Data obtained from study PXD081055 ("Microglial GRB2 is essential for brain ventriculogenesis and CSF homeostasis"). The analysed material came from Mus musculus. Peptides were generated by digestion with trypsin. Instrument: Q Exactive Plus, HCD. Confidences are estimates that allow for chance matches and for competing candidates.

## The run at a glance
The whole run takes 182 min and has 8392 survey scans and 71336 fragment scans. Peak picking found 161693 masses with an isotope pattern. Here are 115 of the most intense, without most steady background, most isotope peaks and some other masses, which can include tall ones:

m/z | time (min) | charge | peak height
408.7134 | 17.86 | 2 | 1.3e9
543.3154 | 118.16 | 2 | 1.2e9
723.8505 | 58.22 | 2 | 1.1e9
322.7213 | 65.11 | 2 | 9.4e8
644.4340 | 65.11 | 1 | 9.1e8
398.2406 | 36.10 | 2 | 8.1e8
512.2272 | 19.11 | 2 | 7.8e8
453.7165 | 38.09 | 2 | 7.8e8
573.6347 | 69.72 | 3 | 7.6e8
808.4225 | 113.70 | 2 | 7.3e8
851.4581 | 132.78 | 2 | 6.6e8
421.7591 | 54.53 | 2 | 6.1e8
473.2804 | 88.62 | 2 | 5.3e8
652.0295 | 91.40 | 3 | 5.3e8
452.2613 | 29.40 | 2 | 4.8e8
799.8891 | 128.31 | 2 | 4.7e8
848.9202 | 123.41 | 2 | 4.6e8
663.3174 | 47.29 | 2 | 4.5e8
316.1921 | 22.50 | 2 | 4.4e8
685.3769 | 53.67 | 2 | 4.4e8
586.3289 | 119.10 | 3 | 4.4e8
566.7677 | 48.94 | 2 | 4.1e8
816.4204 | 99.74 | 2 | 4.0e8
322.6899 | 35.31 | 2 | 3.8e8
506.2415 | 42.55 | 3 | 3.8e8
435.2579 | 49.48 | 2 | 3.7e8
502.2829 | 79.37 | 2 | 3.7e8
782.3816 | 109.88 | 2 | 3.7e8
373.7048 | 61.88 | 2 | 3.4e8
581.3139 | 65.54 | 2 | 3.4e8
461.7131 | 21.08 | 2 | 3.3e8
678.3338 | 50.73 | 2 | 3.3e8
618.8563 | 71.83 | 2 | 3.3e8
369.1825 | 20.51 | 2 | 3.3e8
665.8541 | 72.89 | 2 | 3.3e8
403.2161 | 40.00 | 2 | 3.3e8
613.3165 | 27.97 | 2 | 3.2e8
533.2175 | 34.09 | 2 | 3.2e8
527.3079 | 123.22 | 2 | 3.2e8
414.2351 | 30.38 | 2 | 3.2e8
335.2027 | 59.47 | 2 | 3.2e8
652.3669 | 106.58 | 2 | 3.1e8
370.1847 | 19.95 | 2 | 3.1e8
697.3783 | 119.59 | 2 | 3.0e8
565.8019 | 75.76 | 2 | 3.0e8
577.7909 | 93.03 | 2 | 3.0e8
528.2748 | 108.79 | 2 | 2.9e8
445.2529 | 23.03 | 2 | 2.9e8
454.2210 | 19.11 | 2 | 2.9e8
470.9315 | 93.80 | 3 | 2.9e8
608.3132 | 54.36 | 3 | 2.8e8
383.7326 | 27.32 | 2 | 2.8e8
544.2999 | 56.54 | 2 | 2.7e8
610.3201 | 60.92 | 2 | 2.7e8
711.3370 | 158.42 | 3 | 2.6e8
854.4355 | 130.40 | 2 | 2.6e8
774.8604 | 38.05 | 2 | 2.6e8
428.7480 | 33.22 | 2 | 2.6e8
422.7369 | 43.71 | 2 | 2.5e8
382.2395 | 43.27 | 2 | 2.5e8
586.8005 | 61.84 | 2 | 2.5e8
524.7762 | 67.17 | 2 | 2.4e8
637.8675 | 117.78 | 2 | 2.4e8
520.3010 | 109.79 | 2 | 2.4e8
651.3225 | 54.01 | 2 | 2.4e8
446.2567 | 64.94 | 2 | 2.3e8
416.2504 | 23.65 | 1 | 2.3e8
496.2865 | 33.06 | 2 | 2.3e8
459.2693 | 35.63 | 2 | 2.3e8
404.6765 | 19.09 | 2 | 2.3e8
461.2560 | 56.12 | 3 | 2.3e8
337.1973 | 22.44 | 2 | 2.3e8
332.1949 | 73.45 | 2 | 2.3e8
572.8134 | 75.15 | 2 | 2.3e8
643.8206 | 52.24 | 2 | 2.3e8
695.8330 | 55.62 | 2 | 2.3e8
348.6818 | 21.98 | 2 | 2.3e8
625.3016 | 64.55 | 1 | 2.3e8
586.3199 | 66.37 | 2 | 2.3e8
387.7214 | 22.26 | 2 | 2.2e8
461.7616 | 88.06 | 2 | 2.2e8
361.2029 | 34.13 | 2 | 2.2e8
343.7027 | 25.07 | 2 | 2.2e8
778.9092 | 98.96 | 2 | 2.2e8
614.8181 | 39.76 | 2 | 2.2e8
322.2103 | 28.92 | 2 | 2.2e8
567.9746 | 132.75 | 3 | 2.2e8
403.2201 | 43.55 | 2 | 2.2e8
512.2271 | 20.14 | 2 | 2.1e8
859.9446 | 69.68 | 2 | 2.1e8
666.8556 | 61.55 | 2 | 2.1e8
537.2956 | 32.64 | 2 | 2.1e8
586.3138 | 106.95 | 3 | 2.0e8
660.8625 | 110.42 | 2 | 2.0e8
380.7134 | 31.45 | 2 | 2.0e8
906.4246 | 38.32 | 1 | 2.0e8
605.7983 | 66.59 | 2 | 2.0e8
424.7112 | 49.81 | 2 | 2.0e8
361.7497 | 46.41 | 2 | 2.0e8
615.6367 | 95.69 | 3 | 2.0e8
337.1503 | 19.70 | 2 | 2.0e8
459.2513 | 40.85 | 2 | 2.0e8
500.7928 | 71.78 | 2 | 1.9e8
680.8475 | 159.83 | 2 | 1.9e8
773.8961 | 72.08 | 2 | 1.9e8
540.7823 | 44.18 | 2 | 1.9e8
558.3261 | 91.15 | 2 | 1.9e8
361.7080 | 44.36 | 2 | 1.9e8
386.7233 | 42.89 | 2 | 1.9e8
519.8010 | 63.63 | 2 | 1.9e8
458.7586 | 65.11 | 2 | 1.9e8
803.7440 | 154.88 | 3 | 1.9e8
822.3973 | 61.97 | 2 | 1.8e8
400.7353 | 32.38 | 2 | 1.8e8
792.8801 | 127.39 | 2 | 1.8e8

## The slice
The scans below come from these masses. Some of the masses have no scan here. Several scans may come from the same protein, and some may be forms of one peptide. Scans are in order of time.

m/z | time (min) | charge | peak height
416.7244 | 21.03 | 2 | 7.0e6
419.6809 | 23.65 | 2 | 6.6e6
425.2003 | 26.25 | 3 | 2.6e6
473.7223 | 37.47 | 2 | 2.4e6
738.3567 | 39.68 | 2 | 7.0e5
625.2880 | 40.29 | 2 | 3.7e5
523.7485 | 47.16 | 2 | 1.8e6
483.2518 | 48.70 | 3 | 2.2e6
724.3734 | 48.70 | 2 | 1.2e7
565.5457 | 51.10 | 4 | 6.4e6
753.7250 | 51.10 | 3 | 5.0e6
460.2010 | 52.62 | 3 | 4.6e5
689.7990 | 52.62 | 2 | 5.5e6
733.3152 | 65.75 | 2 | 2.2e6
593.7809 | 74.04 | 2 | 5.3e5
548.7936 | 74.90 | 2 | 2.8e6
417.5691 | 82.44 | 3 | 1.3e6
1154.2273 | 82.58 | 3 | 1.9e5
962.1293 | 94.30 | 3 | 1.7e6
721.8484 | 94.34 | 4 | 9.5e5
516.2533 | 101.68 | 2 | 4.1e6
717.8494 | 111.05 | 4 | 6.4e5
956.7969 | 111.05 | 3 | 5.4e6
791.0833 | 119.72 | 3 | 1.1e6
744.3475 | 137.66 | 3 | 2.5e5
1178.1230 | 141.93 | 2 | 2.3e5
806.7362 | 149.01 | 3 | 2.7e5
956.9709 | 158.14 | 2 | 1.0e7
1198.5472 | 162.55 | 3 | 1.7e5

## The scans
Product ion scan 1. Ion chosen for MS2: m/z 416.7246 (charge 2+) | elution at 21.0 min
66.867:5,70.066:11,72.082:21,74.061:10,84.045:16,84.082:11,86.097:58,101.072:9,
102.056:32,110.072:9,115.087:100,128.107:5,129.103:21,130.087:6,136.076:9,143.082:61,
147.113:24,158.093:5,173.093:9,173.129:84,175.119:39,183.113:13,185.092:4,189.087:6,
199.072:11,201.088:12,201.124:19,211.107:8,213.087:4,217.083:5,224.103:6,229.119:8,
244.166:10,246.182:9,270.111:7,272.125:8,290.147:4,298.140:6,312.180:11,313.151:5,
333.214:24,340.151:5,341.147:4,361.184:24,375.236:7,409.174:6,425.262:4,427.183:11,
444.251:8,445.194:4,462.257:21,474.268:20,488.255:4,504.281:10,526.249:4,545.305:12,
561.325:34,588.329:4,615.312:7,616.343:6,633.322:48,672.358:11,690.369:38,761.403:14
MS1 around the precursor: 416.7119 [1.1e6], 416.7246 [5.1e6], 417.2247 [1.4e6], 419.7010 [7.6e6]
Peak annotations: 72.082 [immonium V]; 84.045 [immonium E-H2O]; 84.082 [immonium K-NH3]; 102.056 [immonium E]; 115.087 [a2]; 129.103 [y1-H2O]; 130.087 [y1-NH3]; 143.082 [b2]; 147.113 [y1]; 246.182 [y2]; 272.125 [b3]; 333.214 [y3]; 444.251 [y4-H2O]; 445.194 [internal EVES]; 462.257 [y4]; 561.325 [y5]; 672.358 [y6-H2O]; 690.369 [y6]; 761.403 [y7]
Candidate: AAEVESVK
Confidence: almost certain
From: Microtubule-associated protein 4 (Map4, P27546)

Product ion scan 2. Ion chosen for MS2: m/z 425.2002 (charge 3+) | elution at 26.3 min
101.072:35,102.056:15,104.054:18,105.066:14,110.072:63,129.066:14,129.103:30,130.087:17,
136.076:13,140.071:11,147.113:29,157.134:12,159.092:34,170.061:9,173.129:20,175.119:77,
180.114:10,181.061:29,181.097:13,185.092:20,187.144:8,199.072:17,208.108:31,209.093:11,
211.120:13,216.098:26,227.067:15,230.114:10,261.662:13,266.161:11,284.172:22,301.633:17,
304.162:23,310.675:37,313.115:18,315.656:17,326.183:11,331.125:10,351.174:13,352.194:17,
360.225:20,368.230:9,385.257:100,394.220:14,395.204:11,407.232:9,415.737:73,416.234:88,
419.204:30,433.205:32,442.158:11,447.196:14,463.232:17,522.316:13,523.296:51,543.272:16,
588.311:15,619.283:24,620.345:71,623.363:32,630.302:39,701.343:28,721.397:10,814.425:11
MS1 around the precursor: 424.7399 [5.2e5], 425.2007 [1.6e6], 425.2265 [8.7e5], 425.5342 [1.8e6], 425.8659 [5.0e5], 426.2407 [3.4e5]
Peak annotations: 101.072 [immonium Q]; 102.056 [a1]; 104.054 [immonium M]; 110.072 [immonium H]; 129.103 [y1-H2O]; 130.087 [y1-NH3]; 147.113 [y1]; 227.067 [b2-H2O]; 266.161 [y2-H2O]; 284.172 [y2]; 313.115 [internal DSQ-H2O]; 315.656 [y5++]; 331.125 [internal DSQ]; 351.174 [y6++]; 394.220 [y3-H2O]; 395.204 [y3-NH3]; 442.158 [b4-H2O]; 463.232 [y8-NH3++]; 543.272 [y4]; 630.302 [y5]; 701.343 [y6]; 814.425 [y7]
Candidate: EDSQLASMQHK
Confidence: almost certain
From: Microtubule-associated protein 4 (Map4, P27546)

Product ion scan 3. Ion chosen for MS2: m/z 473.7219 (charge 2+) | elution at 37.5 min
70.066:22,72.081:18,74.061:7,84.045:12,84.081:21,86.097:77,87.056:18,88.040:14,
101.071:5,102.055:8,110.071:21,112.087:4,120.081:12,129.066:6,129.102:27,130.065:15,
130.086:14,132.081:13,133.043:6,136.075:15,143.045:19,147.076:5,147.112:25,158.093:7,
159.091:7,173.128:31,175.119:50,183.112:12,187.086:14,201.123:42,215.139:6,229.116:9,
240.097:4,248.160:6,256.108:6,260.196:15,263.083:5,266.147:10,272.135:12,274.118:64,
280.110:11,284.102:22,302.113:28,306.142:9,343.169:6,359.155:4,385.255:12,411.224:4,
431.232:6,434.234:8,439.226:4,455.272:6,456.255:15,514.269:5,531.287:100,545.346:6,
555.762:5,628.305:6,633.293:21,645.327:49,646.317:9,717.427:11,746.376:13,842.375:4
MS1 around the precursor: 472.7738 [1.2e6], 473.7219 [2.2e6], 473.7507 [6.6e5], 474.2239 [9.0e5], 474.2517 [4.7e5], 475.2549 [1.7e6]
Peak annotations: 70.066 [immonium P]; 74.061 [immonium T]; 87.056 [immonium N]; 88.040 [a1]; 112.087 [immonium R-NH3]; 158.093 [y1-NH3]; 159.091 [immonium W]; 175.119 [y1]; 266.147 [y5++]; 274.118 [a2]; 284.102 [b2-H2O]; 302.113 [b2]; 434.234 [y4]; 531.287 [y5]; 628.305 [y6-NH3]; 645.327 [y6]
Candidate: DWNPSTAR
Confidence: almost certain
From: WD repeat-containing protein 47 (Wdr47, Q8CGF6)

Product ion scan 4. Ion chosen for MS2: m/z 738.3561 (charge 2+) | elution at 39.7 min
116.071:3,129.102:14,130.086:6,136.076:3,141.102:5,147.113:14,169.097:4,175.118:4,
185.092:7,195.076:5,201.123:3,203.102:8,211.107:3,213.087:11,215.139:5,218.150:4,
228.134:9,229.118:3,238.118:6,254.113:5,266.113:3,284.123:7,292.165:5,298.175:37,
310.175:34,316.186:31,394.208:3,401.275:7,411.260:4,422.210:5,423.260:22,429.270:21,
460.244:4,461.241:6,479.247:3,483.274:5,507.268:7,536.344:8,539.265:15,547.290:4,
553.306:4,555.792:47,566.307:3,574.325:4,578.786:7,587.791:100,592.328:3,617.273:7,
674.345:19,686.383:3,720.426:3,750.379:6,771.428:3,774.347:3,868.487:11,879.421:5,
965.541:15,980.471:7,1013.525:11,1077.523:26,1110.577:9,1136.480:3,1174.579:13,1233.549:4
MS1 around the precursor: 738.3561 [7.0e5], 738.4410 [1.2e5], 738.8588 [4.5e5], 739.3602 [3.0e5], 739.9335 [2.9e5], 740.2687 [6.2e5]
Peak annotations: 129.102 [y1-H2O]; 130.086 [y1-NH3]; 147.113 [y1]; 201.123 [y2-NH3]; 203.102 [a2]; 213.087 [b2-H2O]; 218.150 [y2]; 284.123 [b3-H2O]; 422.210 [y4]; 507.268 [y10-CH4SO++]; 539.265 [y10++]; 555.792 [y11-CH4SO++]; 578.786 [y11-H2O++]; 587.791 [y11++]; 686.383 [y7-CH4SO]; 750.379 [y7]; 879.421 [y8]; 980.471 [y9]; 1013.525 [y10-CH4SO]; 1077.523 [y10]; 1110.577 [y11-CH4SO]; 1174.579 [y11]
Candidate: ETAPPTETNLGM(ox)AK
Confidence: almost certain
From: Microtubule-associated protein 4 (Map4, P27546)

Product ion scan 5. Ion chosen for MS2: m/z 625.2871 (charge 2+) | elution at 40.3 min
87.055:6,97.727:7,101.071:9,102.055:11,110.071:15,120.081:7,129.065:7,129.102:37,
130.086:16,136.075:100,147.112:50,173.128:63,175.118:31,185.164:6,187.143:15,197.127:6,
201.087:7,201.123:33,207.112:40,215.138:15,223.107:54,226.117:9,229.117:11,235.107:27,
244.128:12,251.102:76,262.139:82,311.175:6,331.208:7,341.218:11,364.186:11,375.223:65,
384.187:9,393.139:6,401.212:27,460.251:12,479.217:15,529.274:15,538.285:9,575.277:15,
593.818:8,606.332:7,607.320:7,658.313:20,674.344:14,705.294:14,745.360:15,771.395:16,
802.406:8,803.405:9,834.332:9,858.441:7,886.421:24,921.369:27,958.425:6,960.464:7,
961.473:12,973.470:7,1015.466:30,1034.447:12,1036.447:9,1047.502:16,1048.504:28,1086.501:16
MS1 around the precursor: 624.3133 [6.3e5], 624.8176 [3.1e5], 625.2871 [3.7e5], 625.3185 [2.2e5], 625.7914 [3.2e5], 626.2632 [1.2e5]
Peak annotations: 101.071 [immonium Q]; 102.055 [immonium E]; 136.075 [immonium Y]; 175.118 [y1]; 207.112 [a2]; 235.107 [b2]; 384.187 [y3-NH3]; 401.212 [y3]; 529.274 [y4]; 658.313 [y5]; 771.395 [y6]; 886.421 [y7]; 1015.466 [y8]; 1086.501 [y9]
Candidate: YAEDLEQPER
Confidence: almost certain
From: SAM and SH3 domain-containing protein 1 (Sash1, P59808)
Probable second peptide in the scan: ITISEGSC(cam)PER, 2+, precursor 624.79. Ions: 215.138 [b2]; 705.294 [y6]; 834.332 [y7]; 921.369 [y8]; 1034.447 [y9]

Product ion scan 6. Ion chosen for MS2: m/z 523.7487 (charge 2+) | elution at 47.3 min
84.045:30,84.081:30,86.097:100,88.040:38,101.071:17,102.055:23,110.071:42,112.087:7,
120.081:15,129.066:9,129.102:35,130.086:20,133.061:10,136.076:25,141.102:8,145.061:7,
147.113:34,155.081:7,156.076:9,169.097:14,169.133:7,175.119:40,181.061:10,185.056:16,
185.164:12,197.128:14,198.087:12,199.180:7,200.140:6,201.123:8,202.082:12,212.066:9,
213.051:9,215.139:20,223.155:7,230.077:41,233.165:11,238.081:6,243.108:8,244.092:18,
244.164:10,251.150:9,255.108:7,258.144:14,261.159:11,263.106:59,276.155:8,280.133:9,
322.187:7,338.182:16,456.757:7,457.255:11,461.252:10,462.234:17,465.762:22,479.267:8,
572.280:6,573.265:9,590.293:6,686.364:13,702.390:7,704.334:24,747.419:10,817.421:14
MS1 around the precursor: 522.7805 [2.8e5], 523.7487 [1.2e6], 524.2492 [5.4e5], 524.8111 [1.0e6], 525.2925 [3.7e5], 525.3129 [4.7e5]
Peak annotations: 84.045 [immonium E-H2O]; 84.081 [immonium K-NH3]; 86.097 [immonium L/I]; 88.040 [a1]; 101.071 [immonium Q]; 102.055 [immonium E]; 129.102 [y1-H2O]; 130.086 [y1-NH3]; 147.113 [y1]; 202.082 [a2]; 212.066 [b2-H2O]; 213.051 [b2-NH3]; 230.077 [b2]; 258.144 [y2-H2O]; 276.155 [y2]; 462.234 [y3]; 572.280 [y4-H2O]; 573.265 [y4-NH3]; 590.293 [y4]; 704.334 [y5]; 817.421 [y6]
Candidate: DNLNQWEK
Confidence: almost certain
From: cAMP and cAMP-inhibited cGMP 3',5'-cyclic phosphodiesterase 10A (Pde10a, Q8CA95)

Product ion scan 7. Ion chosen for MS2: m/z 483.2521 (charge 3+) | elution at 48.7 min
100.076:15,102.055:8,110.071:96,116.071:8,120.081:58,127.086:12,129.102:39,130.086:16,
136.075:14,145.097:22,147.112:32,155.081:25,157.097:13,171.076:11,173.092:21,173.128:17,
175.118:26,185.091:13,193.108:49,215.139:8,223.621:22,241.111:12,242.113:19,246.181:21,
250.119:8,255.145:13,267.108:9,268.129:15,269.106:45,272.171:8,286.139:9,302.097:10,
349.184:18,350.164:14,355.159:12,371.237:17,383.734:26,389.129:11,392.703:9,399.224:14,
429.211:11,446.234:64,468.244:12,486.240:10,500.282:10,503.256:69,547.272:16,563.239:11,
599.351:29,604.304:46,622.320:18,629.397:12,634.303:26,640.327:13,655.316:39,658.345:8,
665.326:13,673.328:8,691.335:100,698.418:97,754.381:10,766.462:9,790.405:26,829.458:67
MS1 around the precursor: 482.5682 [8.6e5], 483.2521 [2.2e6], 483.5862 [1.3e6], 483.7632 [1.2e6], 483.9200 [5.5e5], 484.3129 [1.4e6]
Peak annotations: 145.097 [a2]; 155.081 [b2-H2O]; 173.092 [b2]; 175.118 [y1]; 223.621 [y4++]; 242.113 [b3-H2O]; 268.129 [internal TSP-H2O]; 286.139 [internal TSP]; 349.184 [y3]; 399.224 [internal PSTL]; 429.211 [y4-NH3]; 446.234 [y4]; 503.256 [y5]; 604.304 [y6]; 640.327 [b7-H2O]; 658.345 [b7]; 673.328 [y7-H2O]; 691.335 [y7]; 790.405 [y8]
Candidate: ATSPSTLVSTGPSSR
Confidence: almost certain
From: Microtubule-associated protein 4 (Map4, P27546)

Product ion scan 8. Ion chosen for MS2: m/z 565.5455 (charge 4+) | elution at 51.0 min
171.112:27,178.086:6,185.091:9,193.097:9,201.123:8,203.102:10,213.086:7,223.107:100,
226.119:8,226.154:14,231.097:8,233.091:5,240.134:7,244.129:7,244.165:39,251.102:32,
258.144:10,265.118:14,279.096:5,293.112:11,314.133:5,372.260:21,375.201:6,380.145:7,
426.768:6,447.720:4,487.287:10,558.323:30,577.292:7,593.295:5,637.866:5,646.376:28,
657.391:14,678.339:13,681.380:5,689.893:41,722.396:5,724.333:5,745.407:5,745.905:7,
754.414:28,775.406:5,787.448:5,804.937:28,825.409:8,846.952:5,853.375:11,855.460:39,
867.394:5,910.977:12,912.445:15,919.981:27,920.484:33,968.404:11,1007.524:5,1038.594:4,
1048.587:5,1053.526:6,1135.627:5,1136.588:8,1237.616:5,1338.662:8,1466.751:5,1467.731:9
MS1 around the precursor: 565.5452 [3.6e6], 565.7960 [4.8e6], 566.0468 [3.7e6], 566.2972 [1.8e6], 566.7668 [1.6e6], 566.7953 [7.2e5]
Peak annotations: 171.112 [b2]; 185.091 [internal SP]; 201.123 [internal LS]; 203.102 [internal TT]; 213.086 [internal ET-H2O]; 223.107 [internal SY-CO]; 226.154 [y2-H2O]; 231.097 [internal ET]; 233.091 [internal SY-H2O]; 240.134 [b3-H2O]; 244.129 [internal DK]; 244.165 [y2]; 251.102 [internal SY]; 258.144 [b3]; 265.118 [internal YE-CO]; 293.112 [internal YE]; 314.133 [internal ESP]; 372.260 [y3]; 380.145 [internal SYE]; 487.287 [y4]; 558.323 [y5]; 637.866 [y12-NH3++]; 646.376 [y12++]; 657.391 [y6]; 681.380 [y13-NH3++]; 689.893 [y13++]; 745.407 [y14-H2O++]; 745.905 [y14-NH3++]; 754.414 [y14++]; 804.937 [y15++]; 846.952 [y16-NH3++]; 855.460 [y16++]; 910.977 [y17-H2O++]; 919.981 [y17++]; 920.484 [y17++ isotope]; 1038.594 [y10]
Candidate: GLSYETTESPRPVGQVADKPK
Confidence: almost certain
From: Reticulon-1 (Rtn1, Q8K0T0)

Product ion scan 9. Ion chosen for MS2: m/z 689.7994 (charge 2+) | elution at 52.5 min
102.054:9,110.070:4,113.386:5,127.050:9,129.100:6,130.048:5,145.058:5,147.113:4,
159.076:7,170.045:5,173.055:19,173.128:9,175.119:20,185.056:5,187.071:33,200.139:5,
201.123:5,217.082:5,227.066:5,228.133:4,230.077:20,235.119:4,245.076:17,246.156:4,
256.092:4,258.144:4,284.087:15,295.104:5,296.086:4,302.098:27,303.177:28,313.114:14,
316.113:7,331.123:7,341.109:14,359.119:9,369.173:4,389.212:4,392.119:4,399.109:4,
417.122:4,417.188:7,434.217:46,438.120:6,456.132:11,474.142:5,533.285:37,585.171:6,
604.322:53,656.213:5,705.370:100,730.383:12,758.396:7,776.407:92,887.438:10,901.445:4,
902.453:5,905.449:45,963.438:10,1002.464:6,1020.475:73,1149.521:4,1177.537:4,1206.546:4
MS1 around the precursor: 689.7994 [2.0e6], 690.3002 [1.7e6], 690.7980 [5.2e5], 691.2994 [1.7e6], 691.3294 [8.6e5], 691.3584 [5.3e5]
Peak annotations: 102.054 [immonium E]; 145.058 [a2]; 159.076 [internal GE-CO]; 173.055 [b2]; 175.119 [y1]; 187.071 [internal GE]; 217.082 [internal ED-CO]; 227.066 [internal ED-H2O]; 230.077 [b3]; 245.076 [internal ED]; 246.156 [y2]; 284.087 [internal DGE-H2O]; 302.098 [internal DGE]; 303.177 [y3]; 316.113 [internal DEA]; 331.123 [a4]; 341.109 [b4-H2O]; 359.119 [b4]; 417.122 [internal DGED]; 417.188 [y4-NH3]; 434.217 [y4]; 456.132 [b5-H2O]; 474.142 [b5]; 533.285 [y5]; 604.322 [y6]; 656.213 [b7-H2O]; 705.370 [y7]; 758.396 [y8-H2O]; 776.407 [y8]; 887.438 [y9-H2O]; 905.449 [y9]; 1002.464 [y10-H2O]; 1020.475 [y10]; 1149.521 [y11]; 1206.546 [y12]
Candidate: GDGEDEATAVMGAR
Confidence: almost certain
From: Reticulon-1 (Rtn1, Q8K0T0)

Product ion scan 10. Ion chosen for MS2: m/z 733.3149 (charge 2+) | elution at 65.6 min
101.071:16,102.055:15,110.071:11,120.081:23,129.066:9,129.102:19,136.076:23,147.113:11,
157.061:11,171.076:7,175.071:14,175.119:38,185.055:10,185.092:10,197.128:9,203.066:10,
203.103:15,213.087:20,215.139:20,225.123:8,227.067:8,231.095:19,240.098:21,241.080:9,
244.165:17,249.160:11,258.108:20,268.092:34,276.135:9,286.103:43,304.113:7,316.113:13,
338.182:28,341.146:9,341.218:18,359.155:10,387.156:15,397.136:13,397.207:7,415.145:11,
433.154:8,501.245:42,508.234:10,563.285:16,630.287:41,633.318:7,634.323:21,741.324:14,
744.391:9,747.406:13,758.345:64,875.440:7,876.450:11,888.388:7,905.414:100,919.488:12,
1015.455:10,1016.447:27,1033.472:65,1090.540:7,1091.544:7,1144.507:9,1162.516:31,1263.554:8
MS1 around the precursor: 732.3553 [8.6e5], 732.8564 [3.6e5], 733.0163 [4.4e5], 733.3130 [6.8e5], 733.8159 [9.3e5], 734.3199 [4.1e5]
Peak annotations: 101.071 [immonium Q]; 102.055 [immonium E]; 120.081 [immonium F]; 136.076 [immonium Y]; 175.071 [a2]; 175.119 [y1]; 185.055 [b2-H2O]; 203.066 [b2]; 203.103 [internal TE-CO]; 213.087 [internal TE-H2O]; 231.095 [internal TE]; 240.098 [internal EQ-H2O]; 258.108 [internal EQ]; 276.135 [internal QF]; 286.103 [b3-H2O]; 304.113 [b3]; 338.182 [y2]; 341.146 [internal TEQ-H2O]; 359.155 [internal TEQ]; 415.145 [b4-H2O]; 433.154 [b4]; 501.245 [y3]; 508.234 [y7-H2O++]; 630.287 [y4]; 741.324 [y5-NH3]; 758.345 [y5]; 888.388 [y6-NH3]; 905.414 [y6]; 1015.455 [y7-H2O]; 1016.447 [y7-NH3]; 1033.472 [y7]; 1144.507 [y8-H2O]; 1162.516 [y8]; 1263.554 [y9]
Candidate: DSTEQFQEYYR
Confidence: almost certain
From: WD repeat-containing protein 47 (Wdr47, Q8CGF6)

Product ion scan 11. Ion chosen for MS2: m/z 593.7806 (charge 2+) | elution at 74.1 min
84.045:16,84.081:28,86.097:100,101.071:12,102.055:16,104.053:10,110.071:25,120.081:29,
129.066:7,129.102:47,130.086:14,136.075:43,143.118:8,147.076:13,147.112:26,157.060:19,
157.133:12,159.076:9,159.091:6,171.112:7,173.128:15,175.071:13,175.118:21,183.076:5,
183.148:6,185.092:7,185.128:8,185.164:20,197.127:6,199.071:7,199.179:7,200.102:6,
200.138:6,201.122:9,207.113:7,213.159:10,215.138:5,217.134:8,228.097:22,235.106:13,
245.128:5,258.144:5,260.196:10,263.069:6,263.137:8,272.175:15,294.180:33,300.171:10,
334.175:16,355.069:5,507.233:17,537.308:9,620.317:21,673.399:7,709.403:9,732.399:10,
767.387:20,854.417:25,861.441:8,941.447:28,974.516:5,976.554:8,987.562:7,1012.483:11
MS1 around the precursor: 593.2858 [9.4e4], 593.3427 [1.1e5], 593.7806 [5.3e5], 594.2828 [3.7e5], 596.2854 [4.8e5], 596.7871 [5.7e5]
Peak annotations: 86.097 [immonium L/I]; 104.053 [immonium M]; 120.081 [immonium F]; 147.076 [a2]; 157.060 [b2-H2O]; 175.071 [b2]; 175.118 [y1]; 228.097 [b3-H2O]; 507.233 [y4]; 620.317 [y5]; 767.387 [y6]; 854.417 [y7]; 941.447 [y8]; 1012.483 [y9]
Candidate: SSASSFLNMSR
Confidence: almost certain
From: AarF domain-containing protein kinase 1 (Adck1, Q9D0L4)

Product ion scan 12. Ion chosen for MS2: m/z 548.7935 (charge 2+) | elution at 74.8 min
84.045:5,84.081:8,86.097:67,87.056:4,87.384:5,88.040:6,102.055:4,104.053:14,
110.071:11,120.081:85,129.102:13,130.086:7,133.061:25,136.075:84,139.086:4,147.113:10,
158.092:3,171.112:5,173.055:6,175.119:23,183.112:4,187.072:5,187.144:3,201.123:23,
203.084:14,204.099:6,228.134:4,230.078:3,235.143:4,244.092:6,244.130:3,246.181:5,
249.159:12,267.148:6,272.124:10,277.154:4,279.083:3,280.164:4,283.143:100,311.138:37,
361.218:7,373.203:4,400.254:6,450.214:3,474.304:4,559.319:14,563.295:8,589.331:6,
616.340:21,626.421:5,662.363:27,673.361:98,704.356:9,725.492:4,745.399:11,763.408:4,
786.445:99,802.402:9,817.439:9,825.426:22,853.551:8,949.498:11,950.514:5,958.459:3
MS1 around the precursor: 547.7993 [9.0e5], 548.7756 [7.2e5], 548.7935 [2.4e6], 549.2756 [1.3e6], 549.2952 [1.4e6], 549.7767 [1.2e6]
Peak annotations: 86.097 [immonium L/I]; 120.081 [immonium F]; 136.075 [immonium Y]; 158.092 [y1-NH3]; 171.112 [internal LG]; 175.119 [y1]; 228.134 [internal LGG]; 249.159 [internal YL-CO]; 277.154 [internal YL]; 280.164 [y5++]; 283.143 [a2]; 311.138 [b2]; 361.218 [y3]; 559.319 [y5]; 616.340 [y6]; 673.361 [y7]; 786.445 [y8]
Candidate: FYLGGPTSVR
Confidence: almost certain
From: Sorting and assembly machinery component 50 homolog (Samm50, Q8BGH2)
Probable second peptide in the scan: DQGAVLLGPVK, 2+, precursor 548.82. Ions: 147.113 [y1]; 244.092 [b2]; 246.181 [y2]; 400.254 [y4]; 626.421 [y6]; 725.492 [y7]; 853.551 [y9]

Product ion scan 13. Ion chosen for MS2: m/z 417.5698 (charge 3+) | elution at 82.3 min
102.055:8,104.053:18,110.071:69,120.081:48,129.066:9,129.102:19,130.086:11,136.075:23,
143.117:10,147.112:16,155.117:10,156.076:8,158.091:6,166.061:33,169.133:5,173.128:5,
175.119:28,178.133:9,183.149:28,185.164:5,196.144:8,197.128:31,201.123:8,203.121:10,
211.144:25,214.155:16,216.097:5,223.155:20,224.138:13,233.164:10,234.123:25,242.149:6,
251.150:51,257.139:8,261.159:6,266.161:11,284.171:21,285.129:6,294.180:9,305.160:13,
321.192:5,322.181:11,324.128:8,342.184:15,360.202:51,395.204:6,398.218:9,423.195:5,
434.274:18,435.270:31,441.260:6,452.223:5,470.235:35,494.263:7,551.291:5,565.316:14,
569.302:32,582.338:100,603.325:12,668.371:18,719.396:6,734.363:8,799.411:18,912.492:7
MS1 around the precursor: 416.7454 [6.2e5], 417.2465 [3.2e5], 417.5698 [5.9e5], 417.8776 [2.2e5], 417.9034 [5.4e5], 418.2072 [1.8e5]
Peak annotations: 102.055 [immonium E]; 104.053 [immonium M]; 110.071 [immonium H]; 129.102 [y1-H2O]; 130.086 [y1-NH3]; 147.112 [y1]; 214.155 [a2]; 224.138 [b2-H2O]; 242.149 [b2]; 266.161 [y2-H2O]; 284.171 [y2]; 321.192 [b3-H2O]; 324.128 [internal GEH]; 342.184 [internal PLM]; 395.204 [y3-H2O]; 423.195 [internal VGEH]; 434.274 [b4-H2O]; 452.223 [y4-H2O]; 470.235 [y4]; 551.291 [y5-H2O]; 565.316 [b5-H2O]; 569.302 [y5]; 668.371 [y6]; 799.411 [y7]; 912.492 [y8]
Candidate: QLPLMVVGEHK
Confidence: almost certain
From: WD repeat-containing protein 47 (Wdr47, Q8CGF6)

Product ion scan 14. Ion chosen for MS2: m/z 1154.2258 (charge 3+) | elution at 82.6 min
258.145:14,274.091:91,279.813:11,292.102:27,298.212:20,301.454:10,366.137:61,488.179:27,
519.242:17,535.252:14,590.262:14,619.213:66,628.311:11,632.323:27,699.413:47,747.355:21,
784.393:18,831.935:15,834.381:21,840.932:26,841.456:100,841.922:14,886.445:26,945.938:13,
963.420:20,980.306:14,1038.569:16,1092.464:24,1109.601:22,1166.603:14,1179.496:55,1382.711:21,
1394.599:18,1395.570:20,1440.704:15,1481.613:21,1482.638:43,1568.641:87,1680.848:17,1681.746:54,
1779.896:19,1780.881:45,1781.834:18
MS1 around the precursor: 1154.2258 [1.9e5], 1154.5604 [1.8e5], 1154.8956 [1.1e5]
Peak annotations: 298.212 [b3]; 519.242 [y5]; 590.262 [y11++]; 632.323 [y6]; 699.413 [b7]; 747.355 [y7]; 784.393 [b16++]; 831.935 [b17-H2O++]; 834.381 [y8]; 840.932 [b17++]; 963.420 [y9]; 1038.569 [b10]; 1092.464 [y10]; 1109.601 [b11]; 1179.496 [y11]; 1382.711 [b14]; 1394.599 [y13]; 1481.613 [y14]; 1568.641 [y15]; 1680.848 [b17]; 1681.746 [y16]
Candidate: LIAASSRPNQAGSEGQLVLSSSQSEESDLGEEGK
Confidence: almost certain
From: DCC-interacting protein 13-alpha (Appl1, Q8K3H0)

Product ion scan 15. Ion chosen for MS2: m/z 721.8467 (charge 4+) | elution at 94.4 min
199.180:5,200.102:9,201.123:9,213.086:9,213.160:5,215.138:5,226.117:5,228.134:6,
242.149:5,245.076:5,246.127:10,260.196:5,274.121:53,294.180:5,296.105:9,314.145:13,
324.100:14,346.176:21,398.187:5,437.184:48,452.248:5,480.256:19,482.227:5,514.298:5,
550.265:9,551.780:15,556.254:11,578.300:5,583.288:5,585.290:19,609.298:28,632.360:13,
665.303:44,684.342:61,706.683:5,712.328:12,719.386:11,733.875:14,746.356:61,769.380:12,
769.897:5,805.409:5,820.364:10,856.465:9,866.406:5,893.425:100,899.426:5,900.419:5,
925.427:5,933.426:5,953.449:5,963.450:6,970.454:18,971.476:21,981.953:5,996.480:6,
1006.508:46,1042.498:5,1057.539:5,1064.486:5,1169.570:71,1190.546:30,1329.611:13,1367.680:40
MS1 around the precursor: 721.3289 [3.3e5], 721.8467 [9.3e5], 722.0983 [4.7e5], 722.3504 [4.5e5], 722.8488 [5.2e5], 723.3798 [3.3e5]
Peak annotations: 242.149 [internal AAV]; 260.196 [y2]; 294.180 [internal PPV]; 452.248 [b5]; 578.300 [y11++]; 583.288 [b6]; 632.360 [y6]; 684.342 [y13++]; 712.328 [b7]; 719.386 [y7]; 733.875 [y14++]; 866.406 [b9-H2O]; 971.476 [y9]; 1367.680 [y13]
Candidate: SPPVAMETASTGM(ox)AAVPDALDHSPSSTLK
Confidence: highly likely
From: Reticulon-1 (Rtn1, Q8K0T0)

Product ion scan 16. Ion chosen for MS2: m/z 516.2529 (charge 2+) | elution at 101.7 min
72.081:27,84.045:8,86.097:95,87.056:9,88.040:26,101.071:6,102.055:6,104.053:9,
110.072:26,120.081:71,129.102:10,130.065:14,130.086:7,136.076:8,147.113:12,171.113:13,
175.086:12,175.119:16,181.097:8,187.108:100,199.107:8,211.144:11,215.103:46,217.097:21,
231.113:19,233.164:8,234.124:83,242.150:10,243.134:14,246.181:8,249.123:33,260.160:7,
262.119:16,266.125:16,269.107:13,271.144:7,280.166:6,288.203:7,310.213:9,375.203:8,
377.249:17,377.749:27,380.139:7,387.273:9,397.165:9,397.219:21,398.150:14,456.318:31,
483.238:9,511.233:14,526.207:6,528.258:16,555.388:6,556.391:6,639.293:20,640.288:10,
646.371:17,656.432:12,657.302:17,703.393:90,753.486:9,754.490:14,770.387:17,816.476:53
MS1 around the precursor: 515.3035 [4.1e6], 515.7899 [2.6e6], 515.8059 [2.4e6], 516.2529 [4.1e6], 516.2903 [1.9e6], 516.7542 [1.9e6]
Peak annotations: 84.045 [immonium E-H2O]; 86.097 [immonium L/I]; 87.056 [a1]; 101.071 [immonium Q]; 102.055 [immonium E]; 104.053 [immonium M]; 110.072 [immonium H]; 120.081 [immonium F]; 234.124 [a2]; 242.150 [y2-H2O]; 243.134 [y2-NH3]; 260.160 [y2]; 262.119 [b2]; 375.203 [b3]; 380.139 [internal EMH-H2O]; 397.165 [internal MHQ]; 397.219 [y3]; 398.150 [internal EMH]; 511.233 [y4-NH3]; 526.207 [internal EMHQ]; 528.258 [y4]; 639.293 [y5-H2O]; 657.302 [y5]; 770.387 [y6]
Candidate: NFLEMHQL
Confidence: almost certain
From: Phosphoserine aminotransferase (Psat1, Q99K85)
Probable second peptide in the scan: EFPTVPLVK, 2+, precursor 515.30. Ions: 147.113 [y1]; 246.181 [y2]; 456.318 [y4]; 555.388 [y5]; 656.432 [y6]; 753.486 [y7]

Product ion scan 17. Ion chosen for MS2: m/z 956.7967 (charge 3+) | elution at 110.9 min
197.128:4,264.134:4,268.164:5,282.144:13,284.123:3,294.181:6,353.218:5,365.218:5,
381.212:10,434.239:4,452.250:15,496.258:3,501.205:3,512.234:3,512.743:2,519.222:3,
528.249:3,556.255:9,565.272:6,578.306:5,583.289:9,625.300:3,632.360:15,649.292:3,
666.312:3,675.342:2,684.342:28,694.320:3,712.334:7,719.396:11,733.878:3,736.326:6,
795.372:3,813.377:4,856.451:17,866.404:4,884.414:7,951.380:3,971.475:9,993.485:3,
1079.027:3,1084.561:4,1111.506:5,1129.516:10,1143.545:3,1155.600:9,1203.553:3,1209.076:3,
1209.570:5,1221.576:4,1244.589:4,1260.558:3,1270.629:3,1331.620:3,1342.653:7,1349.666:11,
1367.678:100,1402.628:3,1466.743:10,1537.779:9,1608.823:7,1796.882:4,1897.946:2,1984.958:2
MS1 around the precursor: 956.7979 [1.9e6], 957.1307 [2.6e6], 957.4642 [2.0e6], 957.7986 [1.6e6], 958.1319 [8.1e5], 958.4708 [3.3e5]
Compared with scan 15, this peptide measures about 15.99 Da lighter. The peaks in common include scan 15's b7, y6, y7, y9, y11++, y13, y13++ and y14++.
Peak annotations: 197.128 [internal PV]; 264.134 [b3-H2O]; 268.164 [internal PVA]; 282.144 [b3]; 284.123 [internal PDA]; 294.181 [internal PPV]; 353.218 [a4]; 365.218 [internal PPVA]; 381.212 [b4]; 434.239 [b5-H2O]; 452.250 [b5]; 496.258 [internal PPVAM]; 512.234 [internal PDALD]; 528.249 [internal PVAME]; 578.306 [y11++]; 583.289 [b6]; 625.300 [internal PPVAME]; 632.360 [y6]; 649.292 [internal PDALDH]; 675.342 [y13-H2O++]; 684.342 [y13++]; 694.320 [b7-H2O]; 712.334 [b7]; 719.396 [y7]; 733.878 [y14++]; 795.372 [b8-H2O]; 813.377 [b8]; 856.451 [y8]; 866.404 [b9-H2O]; 884.414 [b9]; 971.475 [y9]; 1079.027 [y22++]; 1084.561 [y10]; 1111.506 [b12-H2O]; 1129.516 [b12]; 1143.545 [y23++]; 1155.600 [y11]; 1209.076 [y24++]; 1209.570 [y24++ isotope]; 1244.589 [y25++]; 1260.558 [b13]; 1270.629 [y12]; 1342.653 [y27++]; 1349.666 [y13-H2O]; 1367.678 [y13]; 1402.628 [b15]; 1466.743 [y14]; 1537.779 [y15]; 1608.823 [y16]; 1796.882 [y18]; 1897.946 [y19]; 1984.958 [y20]
Candidate: SPPVAMETASTGMAAVPDALDHSPSSTLK
Confidence: almost certain
From: Reticulon-1 (Rtn1, Q8K0T0)

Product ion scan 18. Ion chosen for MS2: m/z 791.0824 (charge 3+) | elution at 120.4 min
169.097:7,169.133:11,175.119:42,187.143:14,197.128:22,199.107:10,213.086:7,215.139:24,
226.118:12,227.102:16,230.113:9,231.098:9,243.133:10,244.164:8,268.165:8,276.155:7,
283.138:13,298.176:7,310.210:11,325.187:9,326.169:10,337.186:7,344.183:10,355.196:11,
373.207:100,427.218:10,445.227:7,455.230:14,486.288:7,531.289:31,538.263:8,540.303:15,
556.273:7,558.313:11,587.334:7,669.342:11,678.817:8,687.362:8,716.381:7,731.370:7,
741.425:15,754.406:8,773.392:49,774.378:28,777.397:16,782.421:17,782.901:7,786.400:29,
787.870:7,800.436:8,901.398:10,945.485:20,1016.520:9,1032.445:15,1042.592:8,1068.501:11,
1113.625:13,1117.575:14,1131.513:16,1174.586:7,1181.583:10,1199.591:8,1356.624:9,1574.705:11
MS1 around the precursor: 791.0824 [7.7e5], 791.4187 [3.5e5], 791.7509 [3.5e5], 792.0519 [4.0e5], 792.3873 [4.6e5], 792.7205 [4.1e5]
Peak annotations: 187.143 [a2]; 197.128 [b2-H2O]; 215.139 [b2]; 276.155 [y2]; 310.210 [b3-H2O]; 326.169 [internal LTE-H2O]; 344.183 [internal LTE]; 355.196 [y3-H2O]; 373.207 [y3]; 445.227 [internal TLTE]; 455.230 [internal PPLM(ox)]; 486.288 [y4]; 540.303 [b5-H2O]; 558.313 [b5]; 587.334 [y5]; 716.381 [y6]; 754.406 [y14-CH4SO++]; 777.397 [y14-H2O++]; 782.421 [b7-H2O]; 786.400 [y14++]; 800.436 [b7]; 945.485 [y8]; 1016.520 [y9]; 1117.575 [y10]
Candidate: ITLTEIEPPLM(ox)TATQETIPEK
Confidence: almost certain
From: Reticulon-1 (Rtn1, Q8K0T0)
Probable second peptide in the scan: LLPQVMYLDGYDR, 2+, precursor 791.90. Ions: 175.119 [y1]; 901.398 [y7]; 1032.445 [y8]; 1131.513 [y9]; 1356.624 [y11]

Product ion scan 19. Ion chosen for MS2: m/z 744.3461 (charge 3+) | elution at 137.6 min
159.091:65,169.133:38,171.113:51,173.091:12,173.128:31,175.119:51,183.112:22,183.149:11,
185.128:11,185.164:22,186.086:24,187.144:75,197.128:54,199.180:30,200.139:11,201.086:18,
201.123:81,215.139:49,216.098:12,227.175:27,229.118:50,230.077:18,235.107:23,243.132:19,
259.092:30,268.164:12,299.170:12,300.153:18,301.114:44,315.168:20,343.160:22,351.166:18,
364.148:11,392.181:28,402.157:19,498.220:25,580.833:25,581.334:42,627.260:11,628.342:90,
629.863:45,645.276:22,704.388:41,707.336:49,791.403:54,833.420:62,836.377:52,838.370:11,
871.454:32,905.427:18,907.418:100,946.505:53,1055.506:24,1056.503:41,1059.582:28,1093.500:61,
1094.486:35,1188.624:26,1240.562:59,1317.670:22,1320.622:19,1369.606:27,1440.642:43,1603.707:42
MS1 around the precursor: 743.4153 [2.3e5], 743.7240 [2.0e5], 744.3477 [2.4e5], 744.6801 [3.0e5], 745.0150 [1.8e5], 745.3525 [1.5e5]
Peak annotations: 159.091 [immonium W]; 187.144 [a2]; 197.128 [b2-H2O]; 215.139 [b2]; 268.164 [b3-H2O]; 301.114 [internal AND]; 343.160 [internal NDI]; 364.148 [internal YAE]; 392.181 [internal DIY]; 498.220 [b5-NH3]; 707.336 [y6]; 791.403 [b7]; 836.377 [y7]; 907.418 [y8]; 1093.500 [y9]; 1240.562 [y10]; 1369.606 [y11]; 1440.642 [y12]; 1603.707 [y13]
Candidate: LTANDIYAEFWAEGDEMKK
Confidence: almost certain
From: cAMP and cAMP-inhibited cGMP 3',5'-cyclic phosphodiesterase 10A (Pde10a, Q8CA95)
Probable second peptide in the scan: AVEELLESLDLEK, 2+, precursor 744.40. Ions: 171.113 [b2]; 300.153 [b3]; 833.420 [y7]; 946.505 [y8]; 1317.670 [y11]

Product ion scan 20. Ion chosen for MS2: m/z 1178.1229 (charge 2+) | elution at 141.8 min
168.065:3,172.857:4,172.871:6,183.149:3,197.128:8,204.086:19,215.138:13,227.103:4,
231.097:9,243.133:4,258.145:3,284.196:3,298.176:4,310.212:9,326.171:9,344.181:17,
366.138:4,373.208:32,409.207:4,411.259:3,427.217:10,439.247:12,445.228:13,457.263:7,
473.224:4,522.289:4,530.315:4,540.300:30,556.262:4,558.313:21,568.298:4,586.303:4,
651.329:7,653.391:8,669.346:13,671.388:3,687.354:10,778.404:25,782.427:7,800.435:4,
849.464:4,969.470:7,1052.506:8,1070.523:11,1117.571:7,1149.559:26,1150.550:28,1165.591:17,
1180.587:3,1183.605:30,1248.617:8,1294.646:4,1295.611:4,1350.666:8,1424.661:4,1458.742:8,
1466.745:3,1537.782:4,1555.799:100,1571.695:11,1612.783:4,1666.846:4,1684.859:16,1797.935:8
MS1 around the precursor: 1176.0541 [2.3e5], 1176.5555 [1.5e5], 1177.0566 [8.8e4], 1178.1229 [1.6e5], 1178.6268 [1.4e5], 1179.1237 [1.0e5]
Compared with scan 18, this peptide measures about 15.99 Da lighter. Recurring here: that scan's b2, b5, b7, y3 and y10. Moved by the same mass, divided by the ion's charge: that scan's y14++ to 778.404.
Peak annotations: 197.128 [b2-H2O]; 215.138 [b2]; 227.103 [internal EP]; 231.097 [internal TE]; 243.133 [internal EI]; 258.145 [y2-H2O]; 310.212 [b3-H2O]; 326.171 [internal LTE-H2O]; 344.181 [internal LTE]; 373.208 [y3]; 411.259 [b4-H2O]; 445.228 [internal TLTE]; 457.263 [internal LTEI]; 473.224 [internal TEIE]; 530.315 [a5]; 540.300 [b5-H2O]; 558.313 [b5]; 653.391 [b6-H2O]; 671.388 [b6]; 778.404 [y14++]; 782.427 [b7-H2O]; 800.435 [b7]; 1117.571 [y10]; 1248.617 [y11]; 1458.742 [y13]; 1537.782 [y14-H2O]; 1555.799 [y14]; 1666.846 [y15-H2O]; 1684.859 [y15]; 1797.935 [y16]
Candidate: ITLTEIEPPLMTATQETIPEK
Confidence: highly likely
From: Reticulon-1 (Rtn1, Q8K0T0)

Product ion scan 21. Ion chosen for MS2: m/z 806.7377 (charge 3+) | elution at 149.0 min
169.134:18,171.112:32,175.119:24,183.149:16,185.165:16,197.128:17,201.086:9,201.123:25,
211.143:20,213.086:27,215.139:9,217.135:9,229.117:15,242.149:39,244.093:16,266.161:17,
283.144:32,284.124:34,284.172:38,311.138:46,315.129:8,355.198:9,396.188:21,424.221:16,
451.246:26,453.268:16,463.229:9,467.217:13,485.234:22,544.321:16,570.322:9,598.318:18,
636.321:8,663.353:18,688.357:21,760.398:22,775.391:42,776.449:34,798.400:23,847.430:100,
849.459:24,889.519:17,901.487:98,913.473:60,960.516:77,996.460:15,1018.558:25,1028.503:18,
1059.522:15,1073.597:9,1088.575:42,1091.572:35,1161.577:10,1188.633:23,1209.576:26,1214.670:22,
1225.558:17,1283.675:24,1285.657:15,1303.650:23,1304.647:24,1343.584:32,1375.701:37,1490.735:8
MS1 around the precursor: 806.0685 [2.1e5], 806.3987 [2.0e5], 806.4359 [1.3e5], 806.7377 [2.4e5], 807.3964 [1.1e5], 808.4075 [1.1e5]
Peak annotations: nothing assigned
Candidate: unassigned

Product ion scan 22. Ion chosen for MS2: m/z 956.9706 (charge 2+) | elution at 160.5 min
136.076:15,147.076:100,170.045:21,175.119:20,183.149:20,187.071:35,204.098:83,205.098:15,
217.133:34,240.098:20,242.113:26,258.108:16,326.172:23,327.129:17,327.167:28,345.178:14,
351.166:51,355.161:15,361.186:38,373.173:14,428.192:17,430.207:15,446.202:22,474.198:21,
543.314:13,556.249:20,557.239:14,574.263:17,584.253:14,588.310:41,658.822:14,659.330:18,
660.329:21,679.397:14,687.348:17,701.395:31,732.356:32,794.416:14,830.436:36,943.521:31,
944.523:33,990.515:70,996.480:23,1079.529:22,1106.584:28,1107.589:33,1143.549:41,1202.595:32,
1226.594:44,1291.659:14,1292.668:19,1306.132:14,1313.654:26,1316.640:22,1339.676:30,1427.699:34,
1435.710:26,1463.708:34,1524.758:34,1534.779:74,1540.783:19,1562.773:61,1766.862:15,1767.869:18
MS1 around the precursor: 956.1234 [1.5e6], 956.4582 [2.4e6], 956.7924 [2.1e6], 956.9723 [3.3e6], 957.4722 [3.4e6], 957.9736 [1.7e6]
Peak annotations: 175.119 [y1]; 345.178 [a4]; 355.161 [b4-H2O]; 373.173 [b4]; 679.397 [y5]; 794.416 [y6]; 996.480 [y8]; 1143.549 [y9]; 1313.654 [y11]; 1427.699 [y12]; 1540.783 [y13]
Candidate: ESGVINGLFSDDMLFLR
Confidence: highly likely
From: WD repeat-containing protein 47 (Wdr47, Q8CGF6)

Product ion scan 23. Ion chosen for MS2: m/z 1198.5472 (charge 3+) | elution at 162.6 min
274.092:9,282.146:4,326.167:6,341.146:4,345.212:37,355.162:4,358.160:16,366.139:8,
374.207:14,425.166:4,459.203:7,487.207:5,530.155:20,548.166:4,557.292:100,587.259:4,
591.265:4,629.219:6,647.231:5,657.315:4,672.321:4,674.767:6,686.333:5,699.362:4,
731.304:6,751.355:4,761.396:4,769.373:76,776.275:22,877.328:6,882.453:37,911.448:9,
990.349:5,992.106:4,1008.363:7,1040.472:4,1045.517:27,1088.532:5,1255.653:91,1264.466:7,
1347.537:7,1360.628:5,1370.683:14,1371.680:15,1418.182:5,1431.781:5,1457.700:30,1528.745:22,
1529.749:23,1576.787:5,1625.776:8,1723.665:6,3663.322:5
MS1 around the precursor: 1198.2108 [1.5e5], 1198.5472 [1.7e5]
Peak annotations: 345.212 [y3]; 358.160 [internal IED]; 374.207 [internal PLY]; 425.166 [internal PDPD]; 530.155 [b5-H2O]; 548.166 [b5]; 557.292 [y5]; 629.219 [b6-H2O]; 647.231 [b6]; 672.321 [y6]; 751.355 [y7-H2O]; 769.373 [y7]; 776.275 [b7]; 877.328 [b8]; 882.453 [y8]; 990.349 [b9-H2O]; 1008.363 [b9]; 1045.517 [y9]; 1255.653 [y11]; 1264.466 [b11]; 1370.683 [y12]; 1371.680 [y12 isotope]; 1457.700 [y13]; 1528.745 [y14]; 1529.749 [y14 isotope]
Candidate: EMDGDVETMQQTIEDLEVASDPLYLPDPDPTK via the M+2 peak
Confidence: highly likely
From: DCC-interacting protein 13-alpha (Appl1, Q8K3H0)

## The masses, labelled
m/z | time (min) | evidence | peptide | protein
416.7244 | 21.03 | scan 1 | AAEVESVK | Map4
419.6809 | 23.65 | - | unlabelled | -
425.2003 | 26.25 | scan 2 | EDSQLASMQHK | Map4
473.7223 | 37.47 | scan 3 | DWNPSTAR | Wdr47
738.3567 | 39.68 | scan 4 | ETAPPTETNLGM(ox)AK | Map4
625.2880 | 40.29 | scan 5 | YAEDLEQPER | Sash1
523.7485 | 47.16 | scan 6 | DNLNQWEK | Pde10a
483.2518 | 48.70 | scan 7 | ATSPSTLVSTGPSSR | Map4
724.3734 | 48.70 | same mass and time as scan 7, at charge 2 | ATSPSTLVSTGPSSR | Map4
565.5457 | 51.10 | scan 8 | GLSYETTESPRPVGQVADKPK | Rtn1
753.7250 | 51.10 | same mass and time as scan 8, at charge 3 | GLSYETTESPRPVGQVADKPK | Rtn1
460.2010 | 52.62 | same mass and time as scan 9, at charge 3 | GDGEDEATAVMGAR | Rtn1
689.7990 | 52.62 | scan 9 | GDGEDEATAVMGAR | Rtn1
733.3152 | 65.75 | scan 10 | DSTEQFQEYYR | Wdr47
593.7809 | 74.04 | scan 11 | SSASSFLNMSR | Adck1
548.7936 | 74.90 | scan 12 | FYLGGPTSVR | Samm50
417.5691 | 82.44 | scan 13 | QLPLMVVGEHK | Wdr47
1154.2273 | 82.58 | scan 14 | LIAASSRPNQAGSEGQLVLSSSQSEESDLGEEGK | Appl1
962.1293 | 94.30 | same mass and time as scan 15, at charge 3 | SPPVAMETASTGM(ox)AAVPDALDHSPSSTLK | Rtn1
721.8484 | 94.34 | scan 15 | SPPVAMETASTGM(ox)AAVPDALDHSPSSTLK | Rtn1
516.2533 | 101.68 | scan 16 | NFLEMHQL | Psat1
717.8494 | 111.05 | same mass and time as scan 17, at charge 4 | SPPVAMETASTGMAAVPDALDHSPSSTLK | Rtn1
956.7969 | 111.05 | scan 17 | SPPVAMETASTGMAAVPDALDHSPSSTLK | Rtn1
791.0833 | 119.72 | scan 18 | ITLTEIEPPLM(ox)TATQETIPEK | Rtn1
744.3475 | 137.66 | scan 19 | LTANDIYAEFWAEGDEMKK | Pde10a
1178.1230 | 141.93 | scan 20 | ITLTEIEPPLMTATQETIPEK | Rtn1
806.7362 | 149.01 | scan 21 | unlabelled | -
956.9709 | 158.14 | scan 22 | ESGVINGLFSDDMLFLR | Wdr47
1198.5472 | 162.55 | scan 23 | EMDGDVETMQQTIEDLEVASDPLYLPDPDPTK via the M+2 peak | Appl1

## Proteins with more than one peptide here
- Scans 1, 2, 4 and 7: 4 peptides of Microtubule-associated protein 4 (Map4, P27546). These scans cover residues 226-233, 459-472, 577-587 and 783-797 of its 1125 residues.
- Scans 3, 10, 13 and 22: 4 peptides of WD repeat-containing protein 47 (Wdr47, Q8CGF6). These scans cover residues 37-53, 154-161, 422-432 and 879-889 of its 920 residues.
- Scans 6 and 19: 2 peptides of cAMP and cAMP-inhibited cGMP 3',5'-cyclic phosphodiesterase 10A (Pde10a, Q8CA95). These scans cover residues 681-699 and 751-758 of its 790 residues.
- Scans 8, 9, 15, 17, 18 and 20: 4 peptides of Reticulon-1 (Rtn1, Q8K0T0). These scans cover residues 26-39, 70-98, 283-303 and 365-385 of its 780 residues.
- Scans 14 and 23: 2 peptides of DCC-interacting protein 13-alpha (Appl1, Q8K3H0). These scans cover residues 239-270 and 668-701 of its 707 residues.